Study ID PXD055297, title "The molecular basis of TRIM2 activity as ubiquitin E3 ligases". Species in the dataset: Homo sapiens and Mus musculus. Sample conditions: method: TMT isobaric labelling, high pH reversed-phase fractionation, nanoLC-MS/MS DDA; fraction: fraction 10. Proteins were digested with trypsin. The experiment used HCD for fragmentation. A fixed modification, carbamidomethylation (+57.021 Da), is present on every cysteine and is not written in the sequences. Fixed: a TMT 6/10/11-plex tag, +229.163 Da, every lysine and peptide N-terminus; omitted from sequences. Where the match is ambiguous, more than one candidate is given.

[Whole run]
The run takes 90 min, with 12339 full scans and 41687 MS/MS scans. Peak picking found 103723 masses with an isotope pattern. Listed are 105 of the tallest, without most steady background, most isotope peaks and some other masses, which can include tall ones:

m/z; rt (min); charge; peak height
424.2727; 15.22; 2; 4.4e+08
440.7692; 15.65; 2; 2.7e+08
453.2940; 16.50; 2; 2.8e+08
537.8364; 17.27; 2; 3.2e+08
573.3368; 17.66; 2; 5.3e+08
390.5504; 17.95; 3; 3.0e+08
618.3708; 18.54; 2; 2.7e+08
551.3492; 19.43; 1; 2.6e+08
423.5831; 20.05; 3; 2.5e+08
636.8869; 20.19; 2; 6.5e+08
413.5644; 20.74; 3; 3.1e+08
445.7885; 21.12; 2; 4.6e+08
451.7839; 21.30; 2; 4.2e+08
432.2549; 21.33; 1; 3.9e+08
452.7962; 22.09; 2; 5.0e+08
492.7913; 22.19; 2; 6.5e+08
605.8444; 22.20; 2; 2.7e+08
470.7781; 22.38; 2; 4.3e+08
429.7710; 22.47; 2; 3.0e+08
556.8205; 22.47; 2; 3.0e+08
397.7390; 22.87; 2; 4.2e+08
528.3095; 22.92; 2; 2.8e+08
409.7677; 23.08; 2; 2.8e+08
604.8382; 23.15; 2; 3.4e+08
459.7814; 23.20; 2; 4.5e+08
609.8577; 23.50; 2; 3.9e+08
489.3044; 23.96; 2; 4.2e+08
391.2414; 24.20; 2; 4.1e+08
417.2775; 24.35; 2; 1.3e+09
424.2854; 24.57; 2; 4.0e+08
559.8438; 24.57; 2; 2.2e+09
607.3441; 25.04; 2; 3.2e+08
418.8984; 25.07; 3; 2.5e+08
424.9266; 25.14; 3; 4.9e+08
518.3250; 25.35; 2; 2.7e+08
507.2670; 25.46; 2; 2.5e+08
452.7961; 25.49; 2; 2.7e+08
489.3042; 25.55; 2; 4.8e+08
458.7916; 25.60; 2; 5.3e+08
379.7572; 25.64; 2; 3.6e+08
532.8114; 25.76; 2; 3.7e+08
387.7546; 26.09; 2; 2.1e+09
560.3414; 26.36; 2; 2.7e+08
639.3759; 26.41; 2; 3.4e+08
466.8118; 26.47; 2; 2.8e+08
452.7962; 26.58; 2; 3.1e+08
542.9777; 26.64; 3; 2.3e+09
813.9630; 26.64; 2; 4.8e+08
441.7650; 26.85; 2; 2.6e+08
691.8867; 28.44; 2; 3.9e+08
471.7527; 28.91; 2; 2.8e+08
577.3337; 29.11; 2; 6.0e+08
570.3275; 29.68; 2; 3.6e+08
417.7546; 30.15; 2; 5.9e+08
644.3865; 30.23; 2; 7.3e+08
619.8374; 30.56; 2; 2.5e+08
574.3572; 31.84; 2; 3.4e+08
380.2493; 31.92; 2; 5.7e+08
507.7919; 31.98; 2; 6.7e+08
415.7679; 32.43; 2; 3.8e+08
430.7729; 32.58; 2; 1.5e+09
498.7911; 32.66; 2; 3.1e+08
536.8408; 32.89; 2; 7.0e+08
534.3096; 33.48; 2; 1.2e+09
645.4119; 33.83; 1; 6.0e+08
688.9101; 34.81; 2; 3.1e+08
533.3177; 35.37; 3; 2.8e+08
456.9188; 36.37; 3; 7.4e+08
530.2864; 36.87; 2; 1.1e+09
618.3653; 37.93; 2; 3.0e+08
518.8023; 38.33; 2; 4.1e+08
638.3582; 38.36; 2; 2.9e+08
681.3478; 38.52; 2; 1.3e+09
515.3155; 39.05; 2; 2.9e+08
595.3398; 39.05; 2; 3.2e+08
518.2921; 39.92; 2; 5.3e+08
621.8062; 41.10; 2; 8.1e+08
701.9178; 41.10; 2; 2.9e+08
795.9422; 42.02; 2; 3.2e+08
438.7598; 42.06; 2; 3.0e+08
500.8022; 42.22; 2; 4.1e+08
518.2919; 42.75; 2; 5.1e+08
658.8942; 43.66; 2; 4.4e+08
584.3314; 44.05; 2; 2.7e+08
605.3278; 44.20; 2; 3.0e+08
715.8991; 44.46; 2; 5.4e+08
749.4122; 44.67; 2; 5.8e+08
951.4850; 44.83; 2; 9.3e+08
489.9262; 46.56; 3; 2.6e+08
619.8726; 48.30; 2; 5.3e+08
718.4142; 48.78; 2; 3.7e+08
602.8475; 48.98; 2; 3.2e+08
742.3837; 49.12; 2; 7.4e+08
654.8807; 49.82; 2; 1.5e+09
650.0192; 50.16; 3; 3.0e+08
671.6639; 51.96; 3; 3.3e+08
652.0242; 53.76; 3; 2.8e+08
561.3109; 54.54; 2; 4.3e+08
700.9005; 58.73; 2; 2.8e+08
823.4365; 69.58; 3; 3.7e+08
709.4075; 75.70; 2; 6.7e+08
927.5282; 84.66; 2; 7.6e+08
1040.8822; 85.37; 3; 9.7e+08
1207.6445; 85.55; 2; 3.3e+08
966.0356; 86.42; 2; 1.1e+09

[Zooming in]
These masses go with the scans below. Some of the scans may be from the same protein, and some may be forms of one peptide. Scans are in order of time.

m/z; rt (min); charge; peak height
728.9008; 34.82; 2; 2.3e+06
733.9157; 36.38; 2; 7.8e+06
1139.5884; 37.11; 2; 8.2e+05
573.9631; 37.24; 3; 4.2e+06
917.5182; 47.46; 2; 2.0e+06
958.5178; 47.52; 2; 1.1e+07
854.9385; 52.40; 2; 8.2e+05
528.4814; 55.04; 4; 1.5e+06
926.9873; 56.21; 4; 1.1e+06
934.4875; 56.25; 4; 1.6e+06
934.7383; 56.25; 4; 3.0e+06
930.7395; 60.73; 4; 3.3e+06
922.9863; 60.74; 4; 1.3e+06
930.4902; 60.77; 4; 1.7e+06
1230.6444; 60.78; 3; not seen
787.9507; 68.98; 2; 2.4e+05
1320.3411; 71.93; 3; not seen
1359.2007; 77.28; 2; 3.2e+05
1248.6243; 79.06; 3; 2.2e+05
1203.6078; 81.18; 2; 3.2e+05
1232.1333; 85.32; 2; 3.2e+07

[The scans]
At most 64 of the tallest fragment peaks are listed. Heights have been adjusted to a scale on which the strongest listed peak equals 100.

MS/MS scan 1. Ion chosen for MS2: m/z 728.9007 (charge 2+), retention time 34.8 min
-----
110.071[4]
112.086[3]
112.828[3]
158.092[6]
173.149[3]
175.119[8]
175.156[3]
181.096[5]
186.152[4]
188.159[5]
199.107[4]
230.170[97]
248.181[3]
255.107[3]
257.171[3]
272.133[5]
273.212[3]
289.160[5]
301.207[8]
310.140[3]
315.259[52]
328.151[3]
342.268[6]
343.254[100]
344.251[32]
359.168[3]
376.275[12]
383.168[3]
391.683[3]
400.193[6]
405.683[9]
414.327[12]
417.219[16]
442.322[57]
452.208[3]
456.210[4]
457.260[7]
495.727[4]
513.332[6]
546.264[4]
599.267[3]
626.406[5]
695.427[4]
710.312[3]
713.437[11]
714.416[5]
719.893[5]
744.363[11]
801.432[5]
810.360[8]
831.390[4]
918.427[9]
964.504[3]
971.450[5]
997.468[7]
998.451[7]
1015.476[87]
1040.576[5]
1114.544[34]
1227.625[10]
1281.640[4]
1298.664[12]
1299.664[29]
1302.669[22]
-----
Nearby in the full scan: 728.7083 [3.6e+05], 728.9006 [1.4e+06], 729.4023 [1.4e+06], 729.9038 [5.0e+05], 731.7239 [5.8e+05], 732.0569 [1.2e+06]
ID: IVPSSPTEQGGR (0.99)
From: TP53-binding protein 1 (Tp53bp1, P70399)
Interpreted peaks: 112.09 [immonium R-NH3] | 158.09 [y(1)-NH3] | 175.12 [y(1)] | 181.10 [internal PT-H2O] | 199.11 [internal PT] | 230.17 [cleaved tag] | 272.13 [y(3)-NH3] | 289.16 [y(3)] | 310.14 [internal PTE-H2O] | 315.26 [a(1)] | 328.15 [internal PTE] | 343.25 [b(1)] | 400.19 [y(4)-NH3] | 414.33 [a(2)] | 417.22 [y(4)] | 442.32 [b(2)] | 456.21 [internal PTEQ] | 546.26 [y(5)] | 599.27 [internal PSSPTE] | 626.41 [b(4)] | 695.43 [b(5)-H2O] | 713.44 [b(5)] | 719.89 [precursor-H2O++] | 744.36 [y(7)] | 831.39 [y(8)] | 918.43 [y(9)] | 997.47 [y(10)-H2O] | 998.45 [y(10)-NH3] | 1015.48 [y(10)] | 1040.58 [b(8)] | 1114.54 [y(11)]

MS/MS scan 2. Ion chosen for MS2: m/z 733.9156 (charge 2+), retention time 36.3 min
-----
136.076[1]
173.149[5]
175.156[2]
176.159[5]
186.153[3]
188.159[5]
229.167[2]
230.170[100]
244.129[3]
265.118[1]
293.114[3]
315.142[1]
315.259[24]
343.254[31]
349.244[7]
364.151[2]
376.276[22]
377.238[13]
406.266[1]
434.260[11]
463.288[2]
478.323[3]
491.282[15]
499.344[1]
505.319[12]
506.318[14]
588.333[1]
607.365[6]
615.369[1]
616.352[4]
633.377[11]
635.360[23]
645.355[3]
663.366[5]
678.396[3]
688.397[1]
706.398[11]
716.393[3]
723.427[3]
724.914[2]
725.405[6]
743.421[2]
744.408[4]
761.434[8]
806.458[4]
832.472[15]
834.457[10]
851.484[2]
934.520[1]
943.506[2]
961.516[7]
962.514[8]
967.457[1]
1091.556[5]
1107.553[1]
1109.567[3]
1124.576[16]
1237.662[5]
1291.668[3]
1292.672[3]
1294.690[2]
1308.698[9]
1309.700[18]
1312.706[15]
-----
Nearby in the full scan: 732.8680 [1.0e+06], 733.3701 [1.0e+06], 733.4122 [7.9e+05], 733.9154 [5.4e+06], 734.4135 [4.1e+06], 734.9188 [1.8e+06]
ID: IYEAQQEK (0.99)
From: TP53-binding protein 1 (Tp53bp1, P70399)
Interpreted peaks: 136.08 [immonium Y] | 230.17 [cleaved tag] | 265.12 [internal YE-CO] | 293.11 [internal YE] | 315.26 [a(1)] | 343.25 [b(1)] | 364.15 [internal YEA] | 376.28 [y(1)] | 478.32 [a(2)] | 505.32 [y(2)] | 506.32 [b(2)] | 607.37 [a(3)] | 615.37 [y(3)-H2O] | 616.35 [y(3)-NH3] | 633.38 [y(3)] | 635.36 [b(3)] | 706.40 [b(4)] | 724.91 [precursor-H2O++] | 725.41 [precursor-NH3++] | 743.42 [y(4)-H2O] | 744.41 [y(4)-NH3] | 761.43 [y(4)] | 806.46 [a(5)] | 832.47 [y(5)] | 834.46 [b(5)] | 934.52 [a(6)] | 943.51 [y(6)-H2O] | 961.52 [y(6)] | 962.51 [b(6)] | 1091.56 [b(7)] | 1107.55 [y(7)-NH3] | 1124.58 [y(7)]

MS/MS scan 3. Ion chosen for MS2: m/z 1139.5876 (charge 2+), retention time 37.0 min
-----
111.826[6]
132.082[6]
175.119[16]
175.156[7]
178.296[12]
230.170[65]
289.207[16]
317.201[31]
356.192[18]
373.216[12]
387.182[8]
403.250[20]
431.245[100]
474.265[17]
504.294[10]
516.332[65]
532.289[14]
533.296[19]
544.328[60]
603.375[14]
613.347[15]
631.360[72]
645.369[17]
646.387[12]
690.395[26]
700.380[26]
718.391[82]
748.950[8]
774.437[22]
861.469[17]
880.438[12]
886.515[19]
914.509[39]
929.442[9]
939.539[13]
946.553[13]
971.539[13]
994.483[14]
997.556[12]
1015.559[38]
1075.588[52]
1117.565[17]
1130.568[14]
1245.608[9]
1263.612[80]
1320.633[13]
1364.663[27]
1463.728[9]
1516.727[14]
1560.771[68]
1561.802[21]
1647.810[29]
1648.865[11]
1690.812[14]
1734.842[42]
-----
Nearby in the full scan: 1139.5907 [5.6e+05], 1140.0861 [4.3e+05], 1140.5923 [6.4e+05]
ID: SNISSPVTPTAASSSSTTPTR (0.99)
From: TP53-binding protein 1 (Tp53bp1, P70399)
Interpreted peaks: 175.12 [y(1)] | 230.17 [cleaved tag] | 289.21 [a(1)] | 317.20 [b(1)] | 356.19 [y(3)-NH3] | 373.22 [y(3)] | 403.25 [a(2)] | 431.25 [b(2)] | 474.27 [y(4)] | 516.33 [a(3)] | 544.33 [b(3)] | 613.35 [b(4)-H2O] | 631.36 [b(4)] | 690.40 [a(5)] | 700.38 [b(5)-H2O] | 718.39 [b(5)] | 886.52 [a(7)] | 914.51 [b(7)] | 994.48 [y(10)] | 997.56 [b(8)-H2O] | 1015.56 [b(8)] | 1130.57 [precursor-H2O++] | 1245.61 [y(13)-H2O] | 1263.61 [y(13)] | 1364.66 [y(14)] | 1463.73 [y(15)] | 1560.77 [y(16)] | 1647.81 [y(17)] | 1734.84 [y(18)]

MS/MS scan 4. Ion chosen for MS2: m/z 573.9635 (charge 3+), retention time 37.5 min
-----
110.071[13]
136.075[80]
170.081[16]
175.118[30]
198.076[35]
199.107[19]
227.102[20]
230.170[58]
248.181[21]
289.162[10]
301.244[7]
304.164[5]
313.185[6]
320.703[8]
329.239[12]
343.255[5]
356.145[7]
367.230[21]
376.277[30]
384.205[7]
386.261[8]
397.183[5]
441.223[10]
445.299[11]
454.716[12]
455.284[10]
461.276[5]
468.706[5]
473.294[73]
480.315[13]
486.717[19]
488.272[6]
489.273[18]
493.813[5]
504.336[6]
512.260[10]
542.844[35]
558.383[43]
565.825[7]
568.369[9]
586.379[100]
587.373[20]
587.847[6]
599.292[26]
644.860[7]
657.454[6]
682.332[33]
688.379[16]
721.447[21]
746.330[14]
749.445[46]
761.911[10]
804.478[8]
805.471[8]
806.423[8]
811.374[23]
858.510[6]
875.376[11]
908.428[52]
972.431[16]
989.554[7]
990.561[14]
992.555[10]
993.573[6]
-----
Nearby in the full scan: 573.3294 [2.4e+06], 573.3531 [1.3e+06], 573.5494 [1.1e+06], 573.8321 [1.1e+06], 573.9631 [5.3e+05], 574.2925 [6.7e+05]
ID: unassigned

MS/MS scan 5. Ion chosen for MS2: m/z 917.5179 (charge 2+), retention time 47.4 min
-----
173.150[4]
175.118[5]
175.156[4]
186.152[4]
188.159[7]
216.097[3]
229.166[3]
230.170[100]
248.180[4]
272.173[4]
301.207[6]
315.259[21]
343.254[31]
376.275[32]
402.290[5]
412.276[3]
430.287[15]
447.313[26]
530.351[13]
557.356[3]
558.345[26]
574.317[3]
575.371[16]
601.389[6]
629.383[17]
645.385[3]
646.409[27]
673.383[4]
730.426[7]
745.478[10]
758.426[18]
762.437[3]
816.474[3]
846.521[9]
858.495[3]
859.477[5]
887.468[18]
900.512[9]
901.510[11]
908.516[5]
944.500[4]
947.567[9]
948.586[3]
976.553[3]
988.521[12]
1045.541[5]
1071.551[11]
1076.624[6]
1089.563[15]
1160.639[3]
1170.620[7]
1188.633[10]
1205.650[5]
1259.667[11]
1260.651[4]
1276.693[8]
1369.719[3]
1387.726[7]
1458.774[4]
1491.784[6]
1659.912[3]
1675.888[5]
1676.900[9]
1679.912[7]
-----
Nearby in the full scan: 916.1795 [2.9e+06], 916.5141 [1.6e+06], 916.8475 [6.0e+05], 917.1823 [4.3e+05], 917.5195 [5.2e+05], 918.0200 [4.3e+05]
ID: LSQAEETTVAQAK (0.99)
From: A-kinase anchor protein 5 (Akap5, D3YVF0)
Interpreted peaks: 216.10 [internal SQ] | 230.17 [cleaved tag] | 315.26 [a(1)] | 343.25 [b(1)] | 376.28 [y(1)] | 402.29 [a(2)] | 412.28 [b(2)-H2O] | 430.29 [b(2)] | 447.31 [y(2)] | 530.35 [a(3)] | 558.35 [b(3)] | 575.37 [y(3)] | 601.39 [a(4)] | 629.38 [b(4)] | 646.41 [y(4)] | 730.43 [a(5)] | 745.48 [y(5)] | 758.43 [b(5)] | 846.52 [y(6)] | 859.48 [a(6)] | 887.47 [b(6)] | 908.52 [precursor-H2O++] | 947.57 [y(7)] | 988.52 [b(7)] | 1071.55 [b(8)-H2O] | 1076.62 [y(8)] | 1089.56 [b(8)] | 1160.64 [a(9)] | 1170.62 [b(9)-H2O] | 1188.63 [b(9)] | 1205.65 [y(9)] | 1259.67 [b(10)] | 1276.69 [y(10)] | 1369.72 [b(11)-H2O] | 1387.73 [b(11)] | 1458.77 [b(12)] | 1491.78 [y(12)]

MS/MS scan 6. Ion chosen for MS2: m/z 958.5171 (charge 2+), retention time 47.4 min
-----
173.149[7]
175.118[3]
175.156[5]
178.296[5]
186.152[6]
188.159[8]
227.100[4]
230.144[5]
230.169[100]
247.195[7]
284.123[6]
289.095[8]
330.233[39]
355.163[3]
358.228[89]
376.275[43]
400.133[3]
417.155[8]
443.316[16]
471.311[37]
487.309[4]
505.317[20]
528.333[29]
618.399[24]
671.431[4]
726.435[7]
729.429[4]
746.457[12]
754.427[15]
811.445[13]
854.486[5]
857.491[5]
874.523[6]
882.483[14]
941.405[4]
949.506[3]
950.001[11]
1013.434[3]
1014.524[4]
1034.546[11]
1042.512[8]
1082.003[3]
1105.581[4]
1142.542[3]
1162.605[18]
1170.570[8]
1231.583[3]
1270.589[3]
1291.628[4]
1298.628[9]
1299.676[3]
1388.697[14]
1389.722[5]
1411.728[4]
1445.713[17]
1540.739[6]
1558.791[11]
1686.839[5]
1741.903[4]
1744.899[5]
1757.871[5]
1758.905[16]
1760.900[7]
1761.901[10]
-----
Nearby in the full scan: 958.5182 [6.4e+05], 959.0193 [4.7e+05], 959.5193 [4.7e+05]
ID: QLGPEGACQQLEK (0.99)
From: TP53-binding protein 1 (Tp53bp1, P70399)
Interpreted peaks: 227.10 [internal PE] | 230.17 [cleaved tag] | 284.12 [internal GPE] | 289.10 [internal CQ] | 330.23 [a(1)] | 358.23 [b(1)] | 376.28 [y(1)] | 417.16 [internal CQQ] | 443.32 [a(2)] | 471.31 [b(2)] | 487.31 [y(2)-H2O] | 505.32 [y(2)] | 528.33 [b(3)] | 618.40 [y(3)] | 726.44 [a(5)] | 729.43 [y(4)-NH3] | 746.46 [y(4)] | 754.43 [b(5)] | 811.45 [b(6)] | 854.49 [a(7)] | 857.49 [y(5)-NH3] | 874.52 [y(5)] | 882.48 [b(7)] | 949.51 [precursor-H2O++] | 950.00 [precursor-NH3++] | 1014.52 [a(8)] | 1034.55 [y(6)] | 1042.51 [b(8)] | 1105.58 [y(7)] | 1162.61 [y(8)] | 1170.57 [b(9)] | 1298.63 [b(10)] | 1388.70 [y(10)] | 1411.73 [b(11)] | 1445.71 [y(11)] | 1540.74 [b(12)] | 1558.79 [y(12)]

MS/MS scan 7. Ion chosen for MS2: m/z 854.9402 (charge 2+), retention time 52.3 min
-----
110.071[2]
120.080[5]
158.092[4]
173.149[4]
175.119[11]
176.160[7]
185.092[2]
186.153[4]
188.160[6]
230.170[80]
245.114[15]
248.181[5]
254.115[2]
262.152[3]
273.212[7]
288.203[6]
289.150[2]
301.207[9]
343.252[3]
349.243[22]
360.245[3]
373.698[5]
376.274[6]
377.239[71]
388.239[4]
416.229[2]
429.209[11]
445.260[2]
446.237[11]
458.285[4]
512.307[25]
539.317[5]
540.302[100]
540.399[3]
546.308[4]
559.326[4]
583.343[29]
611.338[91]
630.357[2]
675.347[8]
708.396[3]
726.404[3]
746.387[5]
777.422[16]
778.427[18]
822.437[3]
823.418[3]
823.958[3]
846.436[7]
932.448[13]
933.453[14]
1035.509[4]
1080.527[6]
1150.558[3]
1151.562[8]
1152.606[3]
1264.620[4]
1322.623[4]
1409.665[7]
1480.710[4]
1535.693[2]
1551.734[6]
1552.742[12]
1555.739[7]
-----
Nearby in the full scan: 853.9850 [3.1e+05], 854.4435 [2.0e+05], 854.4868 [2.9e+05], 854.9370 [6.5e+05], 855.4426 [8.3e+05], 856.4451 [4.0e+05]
ID: ASGTEAADFALPSSR (0.99)
From: TP53-binding protein 1 (Tp53bp1, P70399)
Interpreted peaks: 120.08 [immonium F] | 158.09 [y(1)-NH3] | 175.12 [y(1)] | 230.17 [cleaved tag] | 262.15 [y(2)] | 273.21 [a(1)] | 301.21 [b(1)] | 360.25 [a(2)] | 388.24 [b(2)] | 429.21 [y(4)-NH3] | 445.26 [b(3)] | 446.24 [y(4)] | 546.31 [b(4)] | 559.33 [y(5)] | 630.36 [y(6)] | 675.35 [b(5)] | 746.39 [b(6)] | 777.42 [y(7)] | 932.45 [b(8)] | 933.45 [b(8) iso1] | 1150.56 [b(10)] | 1264.62 [y(12)]

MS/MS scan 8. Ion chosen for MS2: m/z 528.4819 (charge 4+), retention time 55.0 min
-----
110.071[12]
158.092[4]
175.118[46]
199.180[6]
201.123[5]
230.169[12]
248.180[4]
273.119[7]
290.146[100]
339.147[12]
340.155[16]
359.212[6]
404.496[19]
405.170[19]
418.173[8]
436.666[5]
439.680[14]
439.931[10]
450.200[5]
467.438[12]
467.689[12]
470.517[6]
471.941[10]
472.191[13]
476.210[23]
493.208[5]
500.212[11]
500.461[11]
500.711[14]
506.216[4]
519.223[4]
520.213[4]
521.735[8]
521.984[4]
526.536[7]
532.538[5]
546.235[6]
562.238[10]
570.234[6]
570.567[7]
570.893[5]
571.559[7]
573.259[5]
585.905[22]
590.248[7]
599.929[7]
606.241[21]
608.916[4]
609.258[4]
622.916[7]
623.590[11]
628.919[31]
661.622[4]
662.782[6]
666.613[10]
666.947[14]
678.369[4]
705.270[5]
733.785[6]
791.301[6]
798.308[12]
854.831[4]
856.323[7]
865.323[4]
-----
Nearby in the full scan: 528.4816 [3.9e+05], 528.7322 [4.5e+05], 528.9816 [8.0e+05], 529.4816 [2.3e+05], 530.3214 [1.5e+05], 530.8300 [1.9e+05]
ID: no peptide assigned

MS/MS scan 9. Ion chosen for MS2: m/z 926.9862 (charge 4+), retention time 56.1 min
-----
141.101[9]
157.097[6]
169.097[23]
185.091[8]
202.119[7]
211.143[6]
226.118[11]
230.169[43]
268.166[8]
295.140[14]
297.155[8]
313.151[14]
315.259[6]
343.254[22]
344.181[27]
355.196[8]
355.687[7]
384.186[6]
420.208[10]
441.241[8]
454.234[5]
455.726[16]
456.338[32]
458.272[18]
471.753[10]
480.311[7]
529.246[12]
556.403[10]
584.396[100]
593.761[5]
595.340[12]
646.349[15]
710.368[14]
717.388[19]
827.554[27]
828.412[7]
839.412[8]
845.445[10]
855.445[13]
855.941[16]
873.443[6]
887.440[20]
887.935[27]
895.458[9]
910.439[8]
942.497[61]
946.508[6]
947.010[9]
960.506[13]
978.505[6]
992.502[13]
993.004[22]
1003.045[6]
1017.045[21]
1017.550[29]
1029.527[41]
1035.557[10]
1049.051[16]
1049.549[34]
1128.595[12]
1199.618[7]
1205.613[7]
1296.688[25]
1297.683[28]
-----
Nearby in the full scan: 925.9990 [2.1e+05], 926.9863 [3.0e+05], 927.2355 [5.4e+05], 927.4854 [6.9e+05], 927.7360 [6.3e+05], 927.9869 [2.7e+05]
ID: LHDDEAM(+15.99)ETEKPLLPSQPAVSPQASTPVSR (0.99)
From: TP53-binding protein 1 (Tp53bp1, P70399)
Interpreted peaks: 141.10 [internal PA-CO] | 157.10 [internal PS-CO] | 169.10 [internal PA] | 185.09 [internal PS] | 211.14 [internal PL] | 226.12 [internal QP] | 230.17 [cleaved tag] | 268.17 [internal PAV] | 295.14 [internal PSQ-H2O] | 297.16 [internal QPA] | 313.15 [internal PSQ] | 315.26 [a(1)] | 343.25 [b(1)] | 355.20 [internal PAVS] | 355.69 [b(4)++] | 384.19 [internal SQPA] | 420.21 [b(5)++] | 441.24 [y(4)-NH3] | 455.73 [b(6)++] | 458.27 [y(4)] | 471.75 [y(9)++] | 480.31 [b(2)] | 529.25 [b(7)++] | 593.76 [b(8)++] | 595.34 [b(3)] | 646.35 [y(6)] | 710.37 [b(4)] | 717.39 [y(7)] | 828.41 [y(8)-NH3] | 839.41 [b(5)] | 845.45 [y(8)] | 887.44 [b(11)++] | 887.94 [b(11)++ iso1] | 910.44 [b(6)] | 942.50 [y(9)] | 992.50 [b(13)++] | 993.00 [b(13)++ iso1] | 1029.53 [y(10)] | 1049.05 [b(14)++] | 1049.55 [b(25)+++] | 1128.60 [y(11)] | 1199.62 [y(12)] | 1296.69 [y(13)] | 1297.68 [y(13) iso1]

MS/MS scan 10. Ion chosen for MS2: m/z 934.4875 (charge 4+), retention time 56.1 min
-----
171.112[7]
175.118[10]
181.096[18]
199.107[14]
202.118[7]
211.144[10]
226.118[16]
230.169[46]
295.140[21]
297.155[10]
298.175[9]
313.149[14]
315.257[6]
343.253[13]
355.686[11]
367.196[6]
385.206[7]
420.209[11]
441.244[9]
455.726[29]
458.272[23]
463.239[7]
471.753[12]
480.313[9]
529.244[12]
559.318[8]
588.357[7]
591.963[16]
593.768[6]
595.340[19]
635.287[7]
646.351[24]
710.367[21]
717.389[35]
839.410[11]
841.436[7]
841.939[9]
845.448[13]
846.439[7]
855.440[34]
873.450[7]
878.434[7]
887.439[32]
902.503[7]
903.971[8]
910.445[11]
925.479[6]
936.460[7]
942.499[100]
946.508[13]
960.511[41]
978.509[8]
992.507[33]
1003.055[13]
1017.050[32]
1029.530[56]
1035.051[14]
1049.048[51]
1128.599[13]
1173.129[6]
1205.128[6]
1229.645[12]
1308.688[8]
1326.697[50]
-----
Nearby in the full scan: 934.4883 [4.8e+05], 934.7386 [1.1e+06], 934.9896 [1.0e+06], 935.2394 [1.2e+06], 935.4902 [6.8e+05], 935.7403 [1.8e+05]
ID: LHDDEAM(+15.99)ETEKPLLPSQPTVSPQASTPVSR (0.99)
From: a variant or close relative of TP53-binding protein 1 (Tp53bp1, P70399)
Interpreted peaks: 171.11 [internal PT-CO] | 175.12 [y(1)] | 181.10 [internal PT-H2O] | 199.11 [internal PT] | 211.14 [internal PL] | 226.12 [internal QP] | 230.17 [cleaved tag] | 295.14 [internal PSQ-H2O] | 297.16 [internal PQA] | 298.18 [b(3)++] | 313.15 [internal PSQ] | 315.26 [a(1)] | 343.25 [b(1)] | 355.69 [b(4)++] | 385.21 [internal PTVS] | 420.21 [b(5)++] | 441.24 [y(4)-NH3] | 455.73 [b(6)++] | 458.27 [y(4)] | 463.24 [y(9)-NH3++] | 471.75 [y(9)++] | 480.31 [b(2)] | 529.24 [b(7)++] | 559.32 [y(5)] | 588.36 [internal TEK] | 591.96 [b(11)+++] | 593.77 [b(8)++] | 595.34 [b(3)] | 635.29 [b(9)-H2O++] | 646.35 [y(6)] | 710.37 [b(4)] | 717.39 [y(7)] | 839.41 [b(5)] | 845.45 [y(8)] | 878.43 [b(11)-H2O++] | 887.44 [b(11)++] | 910.45 [b(6)] | 925.48 [y(9)-NH3] | 942.50 [y(9)] | 992.51 [b(13)++] | 1029.53 [y(10)] | 1049.05 [b(14)++] | 1128.60 [y(11)] | 1205.13 [b(17)++] | 1229.65 [y(12)] | 1308.69 [y(13)-H2O] | 1326.70 [y(13)]

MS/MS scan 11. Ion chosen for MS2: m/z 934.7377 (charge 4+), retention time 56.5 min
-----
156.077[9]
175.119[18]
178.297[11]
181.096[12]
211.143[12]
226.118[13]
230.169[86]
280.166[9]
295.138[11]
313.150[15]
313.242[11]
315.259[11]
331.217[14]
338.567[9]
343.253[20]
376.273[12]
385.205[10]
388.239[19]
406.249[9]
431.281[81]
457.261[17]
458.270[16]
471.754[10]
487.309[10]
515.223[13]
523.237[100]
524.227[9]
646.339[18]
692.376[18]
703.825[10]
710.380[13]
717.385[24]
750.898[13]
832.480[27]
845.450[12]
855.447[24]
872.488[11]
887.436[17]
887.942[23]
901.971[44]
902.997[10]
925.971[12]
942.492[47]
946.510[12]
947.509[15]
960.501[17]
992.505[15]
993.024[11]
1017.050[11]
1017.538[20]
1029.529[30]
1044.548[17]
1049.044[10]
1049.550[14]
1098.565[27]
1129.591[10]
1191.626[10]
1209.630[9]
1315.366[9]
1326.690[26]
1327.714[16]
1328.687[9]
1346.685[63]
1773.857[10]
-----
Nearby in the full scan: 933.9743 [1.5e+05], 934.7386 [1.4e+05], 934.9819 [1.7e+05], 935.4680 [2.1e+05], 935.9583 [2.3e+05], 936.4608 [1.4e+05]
ID: LHDDEAM(+15.99)ETEKPLLPSQPTVSPQASTPVSR with an M+1 precursor (0.90)
From: a variant or close relative of TP53-binding protein 1 (Tp53bp1, P70399)
Interpreted peaks: 175.12 [y(1)] | 230.17 [cleaved tag] | 280.17 [y(5)++] | 295.14 [internal PSQ-H2O] | 313.15 [internal PSQ] | 315.26 [a(1)] | 343.25 [b(1)] | 385.21 [internal PTVS] | 458.27 [y(4)] | 471.75 [y(9)++] | 646.34 [y(6)] | 717.39 [y(7)] | 845.45 [y(8)] | 887.44 [b(11)++] | 887.94 [b(11)++ iso1] | 942.49 [y(9)] | 992.51 [b(13)++] | 1029.53 [y(10)] | 1049.04 [b(14)++] | 1049.55 [b(14)++ iso1] | 1326.69 [y(13)] | 1773.86 [b(11)]

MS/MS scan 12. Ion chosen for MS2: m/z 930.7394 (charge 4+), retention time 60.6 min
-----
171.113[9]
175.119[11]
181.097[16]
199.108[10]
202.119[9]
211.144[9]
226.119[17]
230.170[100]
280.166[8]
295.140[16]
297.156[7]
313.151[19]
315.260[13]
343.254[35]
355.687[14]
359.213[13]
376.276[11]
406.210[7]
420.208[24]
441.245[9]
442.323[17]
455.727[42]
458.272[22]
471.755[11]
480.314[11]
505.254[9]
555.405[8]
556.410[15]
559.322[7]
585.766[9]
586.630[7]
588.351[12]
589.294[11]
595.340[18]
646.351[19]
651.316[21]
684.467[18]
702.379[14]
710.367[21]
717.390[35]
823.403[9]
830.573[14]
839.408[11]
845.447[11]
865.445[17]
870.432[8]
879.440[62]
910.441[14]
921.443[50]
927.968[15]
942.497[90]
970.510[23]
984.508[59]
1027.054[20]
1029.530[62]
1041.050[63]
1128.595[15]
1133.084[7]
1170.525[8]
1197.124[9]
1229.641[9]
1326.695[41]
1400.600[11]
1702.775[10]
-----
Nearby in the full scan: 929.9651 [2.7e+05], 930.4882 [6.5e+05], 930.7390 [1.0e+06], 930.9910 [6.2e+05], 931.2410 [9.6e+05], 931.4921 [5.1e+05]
ID: LHDDEAMETEKPLLPSQPTVSPQASTPVSR with an M+1 precursor (0.99)
From: a variant or close relative of TP53-binding protein 1 (Tp53bp1, P70399)
Interpreted peaks: 171.11 [internal PT-CO] | 175.12 [y(1)] | 181.10 [internal PT-H2O] | 199.11 [internal PT] | 211.14 [internal PL] | 226.12 [internal QP] | 230.17 [cleaved tag] | 280.17 [y(5)++] | 295.14 [internal PSQ-H2O] | 297.16 [internal PQA] | 313.15 [internal PSQ] | 315.26 [a(1)] | 343.25 [b(1)] | 355.69 [b(4)++] | 420.21 [b(5)++] | 441.25 [y(4)-NH3] | 455.73 [b(6)++] | 458.27 [y(4)] | 471.76 [y(9)++] | 480.31 [b(2)] | 559.32 [y(5)] | 585.77 [b(8)++] | 586.63 [b(11)+++] | 588.35 [internal TEK] | 595.34 [b(3)] | 646.35 [y(6)] | 710.37 [b(4)] | 717.39 [y(7)] | 839.41 [b(5)] | 845.45 [y(8)] | 870.43 [b(11)-H2O++] | 879.44 [b(11)++] | 910.44 [b(6)] | 927.97 [b(12)++] | 942.50 [y(9)] | 984.51 [b(13)++] | 1029.53 [y(10)] | 1041.05 [b(14)++] | 1128.60 [y(11)] | 1133.08 [b(16)++] | 1170.53 [b(8)] | 1197.12 [b(17)++] | 1229.64 [y(12)] | 1326.70 [y(13)]

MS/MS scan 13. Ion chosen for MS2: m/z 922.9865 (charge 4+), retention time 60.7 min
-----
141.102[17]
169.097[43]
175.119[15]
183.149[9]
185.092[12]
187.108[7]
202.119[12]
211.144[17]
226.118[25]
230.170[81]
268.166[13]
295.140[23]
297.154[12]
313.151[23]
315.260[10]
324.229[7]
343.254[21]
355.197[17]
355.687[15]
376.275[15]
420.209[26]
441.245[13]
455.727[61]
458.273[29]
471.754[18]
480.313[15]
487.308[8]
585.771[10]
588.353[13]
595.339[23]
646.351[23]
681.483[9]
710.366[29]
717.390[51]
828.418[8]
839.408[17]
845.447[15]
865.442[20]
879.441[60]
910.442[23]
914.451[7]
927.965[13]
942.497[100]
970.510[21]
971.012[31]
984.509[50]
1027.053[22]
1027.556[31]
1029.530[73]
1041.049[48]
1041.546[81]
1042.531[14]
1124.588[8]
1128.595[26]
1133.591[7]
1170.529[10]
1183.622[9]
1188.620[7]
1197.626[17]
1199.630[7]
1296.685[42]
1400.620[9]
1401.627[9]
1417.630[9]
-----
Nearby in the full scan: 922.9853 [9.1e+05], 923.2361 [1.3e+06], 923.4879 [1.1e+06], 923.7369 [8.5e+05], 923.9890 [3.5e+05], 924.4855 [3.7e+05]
Against scan 9, the neutral mass is about 16.00 Da lighter. The peaks in common include scan 9's y(7), y(8), y(9), y(9)++, y(10), y(11), y(12) and y(13). Shifted by that mass, divided by the ion's charge: that scan's b(8)++ to 585.77, b(11)++ to 879.44, b(13)++ to 984.51, b(14)++ to 1041.05.
ID: LHDDEAMETEKPLLPSQPAVSPQASTPVSR (0.99)
From: TP53-binding protein 1 (Tp53bp1, P70399)
Interpreted peaks: 141.10 [internal PA-CO] | 169.10 [internal PA] | 175.12 [y(1)] | 183.15 [internal PL-CO] | 185.09 [internal PS] | 187.11 [internal VS] | 211.14 [internal PL] | 226.12 [internal QP] | 230.17 [cleaved tag] | 268.17 [internal PAV] | 295.14 [internal PSQ-H2O] | 297.15 [internal QPA] | 313.15 [internal PSQ] | 315.26 [a(1)] | 324.23 [internal PLL] | 343.25 [b(1)] | 355.20 [internal PAVS] | 355.69 [b(4)++] | 420.21 [b(5)++] | 441.25 [y(4)-NH3] | 455.73 [b(6)++] | 458.27 [y(4)] | 471.75 [y(9)++] | 480.31 [b(2)] | 487.31 [internal EK] | 585.77 [b(8)++] | 588.35 [internal TEK] | 595.34 [b(3)] | 646.35 [y(6)] | 681.48 [internal KPLL] | 710.37 [b(4)] | 717.39 [y(7)] | 828.42 [y(8)-NH3] | 839.41 [b(5)] | 845.45 [y(8)] | 879.44 [b(11)++] | 910.44 [b(6)] | 927.97 [b(12)++] | 942.50 [y(9)] | 984.51 [b(13)++] | 1029.53 [y(10)] | 1041.05 [b(14)++] | 1041.55 [b(14)++ iso1] | 1124.59 [b(16)-NH3++] | 1128.60 [y(11)] | 1170.53 [b(8)] | 1188.62 [b(17)-NH3++] | 1199.63 [y(12)] | 1296.69 [y(13)] | 1400.62 [b(10)] | 1401.63 [b(10) iso1]

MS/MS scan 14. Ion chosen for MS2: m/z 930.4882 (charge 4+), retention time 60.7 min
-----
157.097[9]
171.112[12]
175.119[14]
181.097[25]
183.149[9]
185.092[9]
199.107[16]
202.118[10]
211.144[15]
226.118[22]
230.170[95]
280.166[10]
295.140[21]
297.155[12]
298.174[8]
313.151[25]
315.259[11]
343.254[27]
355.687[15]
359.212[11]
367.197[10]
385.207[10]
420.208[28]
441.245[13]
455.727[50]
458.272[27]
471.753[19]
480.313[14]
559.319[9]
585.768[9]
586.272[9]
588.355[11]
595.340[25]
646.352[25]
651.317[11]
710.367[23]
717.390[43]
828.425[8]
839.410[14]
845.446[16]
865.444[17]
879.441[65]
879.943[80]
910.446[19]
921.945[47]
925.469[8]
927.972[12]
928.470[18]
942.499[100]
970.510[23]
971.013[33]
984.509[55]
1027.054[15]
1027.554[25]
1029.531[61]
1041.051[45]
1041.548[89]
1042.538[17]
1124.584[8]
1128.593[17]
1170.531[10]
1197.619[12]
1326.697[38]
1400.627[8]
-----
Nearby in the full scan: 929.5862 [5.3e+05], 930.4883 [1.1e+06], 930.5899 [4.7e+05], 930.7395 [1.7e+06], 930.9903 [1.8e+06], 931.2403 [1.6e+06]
Against scan 10, the neutral mass is about 16.00 Da lighter. Shared peaks include that scan's y(6), y(7), y(8), y(9), y(9)++, y(10), y(11) and y(13). Shifted by that mass, divided by the ion's charge: scan 10's b(8)++ to 585.77, b(11)++ to 879.44, b(13)++ to 984.51, b(14)++ to 1041.05.
ID: LHDDEAMETEKPLLPSQPTVSPQASTPVSR (0.99)
From: a variant or close relative of TP53-binding protein 1 (Tp53bp1, P70399)
Interpreted peaks: 157.10 [internal PS-CO] | 171.11 [internal PT-CO] | 175.12 [y(1)] | 181.10 [internal PT-H2O] | 183.15 [internal PL-CO] | 185.09 [internal PS] | 199.11 [internal PT] | 211.14 [internal PL] | 226.12 [internal QP] | 230.17 [cleaved tag] | 280.17 [y(5)++] | 295.14 [internal PSQ-H2O] | 297.16 [internal PQA] | 298.17 [b(3)++] | 313.15 [internal PSQ] | 315.26 [a(1)] | 343.25 [b(1)] | 355.69 [b(4)++] | 385.21 [internal PTVS] | 420.21 [b(5)++] | 441.25 [y(4)-NH3] | 455.73 [b(6)++] | 458.27 [y(4)] | 471.75 [y(9)++] | 480.31 [b(2)] | 559.32 [y(5)] | 585.77 [b(8)++] | 586.27 [b(8)++ iso1] | 588.36 [internal TEK] | 595.34 [b(3)] | 646.35 [y(6)] | 710.37 [b(4)] | 717.39 [y(7)] | 828.43 [y(8)-NH3] | 839.41 [b(5)] | 845.45 [y(8)] | 879.44 [b(11)++] | 879.94 [b(11)++ iso1] | 910.45 [b(6)] | 925.47 [y(9)-NH3] | 927.97 [b(12)++] | 928.47 [b(12)++ iso1] | 942.50 [y(9)] | 984.51 [b(13)++] | 1029.53 [y(10)] | 1041.05 [b(14)++] | 1041.55 [b(14)++ iso1] | 1124.58 [b(16)-NH3++] | 1128.59 [y(11)] | 1170.53 [b(8)] | 1326.70 [y(13)] | 1400.63 [b(10)]

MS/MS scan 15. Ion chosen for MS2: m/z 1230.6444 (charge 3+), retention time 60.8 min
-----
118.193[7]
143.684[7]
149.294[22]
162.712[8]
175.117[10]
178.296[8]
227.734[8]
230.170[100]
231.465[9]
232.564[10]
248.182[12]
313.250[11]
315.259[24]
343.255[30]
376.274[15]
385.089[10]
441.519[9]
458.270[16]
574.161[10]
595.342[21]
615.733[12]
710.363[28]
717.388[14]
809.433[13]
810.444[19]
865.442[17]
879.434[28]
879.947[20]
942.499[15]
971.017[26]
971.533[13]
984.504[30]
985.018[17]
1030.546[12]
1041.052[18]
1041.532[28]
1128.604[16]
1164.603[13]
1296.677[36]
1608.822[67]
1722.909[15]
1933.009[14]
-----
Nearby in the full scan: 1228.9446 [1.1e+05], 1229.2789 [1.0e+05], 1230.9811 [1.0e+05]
ID: LHDDEAMETEKPLLPSQPAVSPQASTPVSR with an M+1 precursor (0.90)
From: TP53-binding protein 1 (Tp53bp1, P70399)
Interpreted peaks: 175.12 [y(1)] | 230.17 [cleaved tag] | 315.26 [a(1)] | 343.26 [b(1)] | 458.27 [y(4)] | 595.34 [b(3)] | 710.36 [b(4)] | 717.39 [y(7)] | 879.43 [b(11)++] | 942.50 [y(9)] | 984.50 [b(13)++] | 1041.05 [b(14)++] | 1128.60 [y(11)] | 1296.68 [y(13)] | 1608.82 [y(16)]

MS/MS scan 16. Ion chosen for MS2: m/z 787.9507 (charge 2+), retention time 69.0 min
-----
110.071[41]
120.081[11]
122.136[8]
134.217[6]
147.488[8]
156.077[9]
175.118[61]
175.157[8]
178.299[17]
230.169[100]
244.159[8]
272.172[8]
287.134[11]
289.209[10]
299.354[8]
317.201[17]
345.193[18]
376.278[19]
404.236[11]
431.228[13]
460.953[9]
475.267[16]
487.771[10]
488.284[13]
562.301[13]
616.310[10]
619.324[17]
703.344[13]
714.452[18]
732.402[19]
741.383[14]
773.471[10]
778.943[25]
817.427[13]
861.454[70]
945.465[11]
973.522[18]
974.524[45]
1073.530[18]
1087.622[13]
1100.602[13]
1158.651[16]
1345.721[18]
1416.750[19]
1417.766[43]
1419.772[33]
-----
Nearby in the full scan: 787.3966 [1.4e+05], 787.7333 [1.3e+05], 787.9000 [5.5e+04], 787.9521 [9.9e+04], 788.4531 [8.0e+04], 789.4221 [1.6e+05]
ID: SSASGIEILAIER (0.99)
From: TBC1 domain family member 23 (Tbc1d23, Q8K0F1)
Interpreted peaks: 175.12 [y(1)] | 230.17 [cleaved tag] | 287.13 [y(2)-NH3] | 289.21 [a(1)] | 317.20 [b(1)] | 404.24 [b(2)] | 475.27 [b(3)] | 488.28 [y(4)] | 562.30 [b(4)] | 619.32 [b(5)] | 714.45 [y(6)] | 732.40 [b(6)] | 778.94 [precursor-H2O++] | 861.45 [b(7)] | 974.52 [b(8)] | 1087.62 [b(9)] | 1158.65 [b(10)]

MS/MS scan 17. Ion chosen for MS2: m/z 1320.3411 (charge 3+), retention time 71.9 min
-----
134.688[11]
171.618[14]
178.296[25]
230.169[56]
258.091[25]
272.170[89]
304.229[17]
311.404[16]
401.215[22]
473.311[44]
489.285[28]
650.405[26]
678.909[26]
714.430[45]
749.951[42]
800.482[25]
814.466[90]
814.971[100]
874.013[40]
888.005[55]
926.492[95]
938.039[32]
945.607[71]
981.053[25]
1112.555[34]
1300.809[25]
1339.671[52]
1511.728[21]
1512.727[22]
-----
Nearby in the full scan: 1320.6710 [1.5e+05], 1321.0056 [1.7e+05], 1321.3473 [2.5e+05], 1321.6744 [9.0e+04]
ID: SATVKPGTVGAAEFVSPCETGDNIGEPSVLEEPR (0.90)
From: TP53-binding protein 1 (Tp53bp1, P70399)
Interpreted peaks: 230.17 [cleaved tag] | 258.09 [internal PC] | 272.17 [y(2)] | 401.22 [y(3)] | 473.31 [b(5)++] | 489.29 [b(3)] | 650.41 [b(9)++] | 678.91 [b(10)++] | 714.43 [b(11)++] | 749.95 [b(12)++] | 814.47 [b(13)++] | 814.97 [b(13)++ iso1] | 888.01 [b(14)++] | 926.49 [y(8)] | 945.61 [b(5)] | 981.05 [b(16)++] | 1112.56 [y(10)] | 1339.67 [y(12)] | 1511.73 [y(14)] | 1512.73 [y(14) iso1]

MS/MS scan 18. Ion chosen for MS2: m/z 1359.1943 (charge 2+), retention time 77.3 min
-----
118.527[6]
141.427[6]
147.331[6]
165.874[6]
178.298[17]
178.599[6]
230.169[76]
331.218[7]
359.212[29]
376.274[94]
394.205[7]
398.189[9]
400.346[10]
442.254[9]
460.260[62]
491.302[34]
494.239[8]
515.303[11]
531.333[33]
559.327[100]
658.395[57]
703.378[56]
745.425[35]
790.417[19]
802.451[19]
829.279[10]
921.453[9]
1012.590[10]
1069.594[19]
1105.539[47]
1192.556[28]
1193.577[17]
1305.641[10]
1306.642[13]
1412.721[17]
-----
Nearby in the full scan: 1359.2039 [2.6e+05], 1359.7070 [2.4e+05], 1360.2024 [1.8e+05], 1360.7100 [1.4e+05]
ID: ETVVSGPLGVEDISPSMSPDDK (0.99)
From: TP53-binding protein 1 (Tp53bp1, P70399)
Interpreted peaks: 230.17 [cleaved tag] | 331.22 [a(1)] | 359.21 [b(1)] | 376.27 [y(1)] | 442.25 [b(2)-H2O] | 460.26 [b(2)] | 491.30 [y(2)] | 531.33 [a(3)] | 559.33 [b(3)] | 658.40 [b(4)] | 703.38 [y(4)] | 745.43 [b(5)] | 790.42 [y(5)] | 802.45 [b(6)] | 921.45 [y(6)] | 1012.59 [b(8)] | 1069.59 [b(9)] | 1105.54 [y(8)] | 1192.56 [y(9)] | 1305.64 [y(10)] | 1306.64 [y(10) iso1] | 1412.72 [b(12)]

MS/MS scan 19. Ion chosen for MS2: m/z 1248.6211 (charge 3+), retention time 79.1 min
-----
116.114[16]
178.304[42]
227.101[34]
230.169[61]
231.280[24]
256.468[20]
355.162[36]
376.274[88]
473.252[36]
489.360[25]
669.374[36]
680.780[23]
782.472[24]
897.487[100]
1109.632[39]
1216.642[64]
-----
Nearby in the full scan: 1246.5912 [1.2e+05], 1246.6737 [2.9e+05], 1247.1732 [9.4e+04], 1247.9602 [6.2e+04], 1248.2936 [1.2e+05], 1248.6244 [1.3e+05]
ID: ENPVLDIVSN(+0.98)PEQSAVEQGDSNSSFNEHLK with an M+1 precursor (0.15) or ENPVLDIVSNPEQSAVEQGDSNSSFN(+0.98)EHLK with an M+1 precursor (0.15) or ENPVLDIVSNPEQSAVEQGDSN(+0.98)SSFNEHLK with an M+1 precursor (0.10) or ENPVLDIVSNPEQSAVEQGDSNSSFNEHLK with an M+2 precursor (0.05)
Deamidation and a 13C precursor both add about 1 Da.
From: TP53-binding protein 1 (Tp53bp1, P70399), if the peptide is right
Interpreted peaks for the leading candidate: 227.10 [internal PE] | 230.17 [cleaved tag] | 355.16 [internal PEQ] | 376.27 [y(1)] | 473.25 [b(2)] | 489.36 [y(2)] | 669.37 [b(4)] | 782.47 [b(5)] | 897.49 [b(6)] | 1109.63 [b(8)]

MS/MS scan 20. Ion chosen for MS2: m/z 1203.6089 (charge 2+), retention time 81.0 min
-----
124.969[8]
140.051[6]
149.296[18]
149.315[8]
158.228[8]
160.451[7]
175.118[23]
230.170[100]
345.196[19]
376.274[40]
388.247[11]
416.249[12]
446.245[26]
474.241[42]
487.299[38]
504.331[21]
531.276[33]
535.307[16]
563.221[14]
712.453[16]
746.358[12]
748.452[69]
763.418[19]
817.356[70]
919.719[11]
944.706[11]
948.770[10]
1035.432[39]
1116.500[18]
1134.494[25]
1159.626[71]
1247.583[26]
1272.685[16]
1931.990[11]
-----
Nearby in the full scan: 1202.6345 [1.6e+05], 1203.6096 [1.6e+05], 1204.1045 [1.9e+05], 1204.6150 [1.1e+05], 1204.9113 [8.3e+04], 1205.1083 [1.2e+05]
ID: DEPMDMSVIPAGGEPFQK (0.99)
From: a variant or close relative of TP53-binding protein 1 (Tp53bp1, P70399)
Interpreted peaks: 230.17 [cleaved tag] | 345.20 [b(1)] | 376.27 [y(1)] | 446.25 [a(2)] | 474.24 [b(2)] | 504.33 [y(2)] | 748.45 [y(4)] | 817.36 [b(5)] | 1035.43 [b(7)] | 1134.49 [b(8)] | 1159.63 [y(9)] | 1247.58 [b(9)]

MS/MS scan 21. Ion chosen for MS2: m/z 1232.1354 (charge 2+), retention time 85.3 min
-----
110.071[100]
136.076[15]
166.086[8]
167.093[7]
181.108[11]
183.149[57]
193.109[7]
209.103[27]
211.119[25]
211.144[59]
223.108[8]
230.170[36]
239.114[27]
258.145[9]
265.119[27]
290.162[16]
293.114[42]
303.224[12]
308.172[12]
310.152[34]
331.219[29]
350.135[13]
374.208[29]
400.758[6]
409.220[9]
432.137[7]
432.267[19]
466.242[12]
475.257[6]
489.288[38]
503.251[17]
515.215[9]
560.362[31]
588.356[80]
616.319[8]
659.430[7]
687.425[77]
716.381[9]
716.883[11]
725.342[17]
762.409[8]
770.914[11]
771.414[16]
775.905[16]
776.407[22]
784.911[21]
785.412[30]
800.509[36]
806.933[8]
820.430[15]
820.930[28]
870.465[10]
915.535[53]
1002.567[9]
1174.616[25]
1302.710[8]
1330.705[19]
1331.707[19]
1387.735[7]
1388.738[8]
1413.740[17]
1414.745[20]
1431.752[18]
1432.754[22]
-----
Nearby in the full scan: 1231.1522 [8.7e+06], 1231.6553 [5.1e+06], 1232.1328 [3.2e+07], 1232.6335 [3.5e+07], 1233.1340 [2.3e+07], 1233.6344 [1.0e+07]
ID: unidentified

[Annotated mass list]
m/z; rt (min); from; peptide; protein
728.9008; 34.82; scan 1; IVPSSPTEQGGR; Tp53bp1
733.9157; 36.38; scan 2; IYEAQQEK; Tp53bp1
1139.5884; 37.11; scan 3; SNISSPVTPTAASSSSTTPTR; Tp53bp1
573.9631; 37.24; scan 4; not assigned; -
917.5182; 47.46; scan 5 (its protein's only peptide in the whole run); LSQAEETTVAQAK; Akap5 (rests on one peptide)
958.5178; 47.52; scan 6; QLGPEGACQQLEK; Tp53bp1
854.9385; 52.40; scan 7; ASGTEAADFALPSSR; Tp53bp1
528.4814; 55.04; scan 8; not assigned; -
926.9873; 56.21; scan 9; LHDDEAM(+15.99)ETEKPLLPSQPAVSPQASTPVSR; Tp53bp1
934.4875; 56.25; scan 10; LHDDEAM(+15.99)ETEKPLLPSQPTVSPQASTPVSR; a variant or close relative of Tp53bp1
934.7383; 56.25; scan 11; LHDDEAM(+15.99)ETEKPLLPSQPTVSPQASTPVSR with an M+1 precursor; a variant or close relative of Tp53bp1
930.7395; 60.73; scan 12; LHDDEAMETEKPLLPSQPTVSPQASTPVSR with an M+1 precursor; a variant or close relative of Tp53bp1
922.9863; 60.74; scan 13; LHDDEAMETEKPLLPSQPAVSPQASTPVSR; Tp53bp1
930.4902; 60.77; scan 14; LHDDEAMETEKPLLPSQPTVSPQASTPVSR; a variant or close relative of Tp53bp1
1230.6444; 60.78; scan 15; LHDDEAMETEKPLLPSQPAVSPQASTPVSR with an M+1 precursor; Tp53bp1
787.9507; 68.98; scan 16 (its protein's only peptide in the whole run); SSASGIEILAIER; Tbc1d23 (rests on one peptide)
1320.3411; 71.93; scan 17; SATVKPGTVGAAEFVSPCETGDNIGEPSVLEEPR; Tp53bp1
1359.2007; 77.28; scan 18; ETVVSGPLGVEDISPSMSPDDK; Tp53bp1
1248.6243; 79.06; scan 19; ENPVLDIVSN(+0.98)PEQSAVEQGDSNSSFNEHLK with an M+1 precursor (only a guess); Tp53bp1, if the peptide is right
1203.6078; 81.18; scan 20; DEPMDMSVIPAGGEPFQK; a variant or close relative of Tp53bp1
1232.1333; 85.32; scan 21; not assigned; -

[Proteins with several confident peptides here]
- Scans 1, 2, 3, 6, 7, 9, 10, 11, 12, 13, 14, 15, 17, 18 and 20: 10 peptides of TP53-binding protein 1 (Tp53bp1, P70399) or of its close relatives. Scan 19 may belong here too.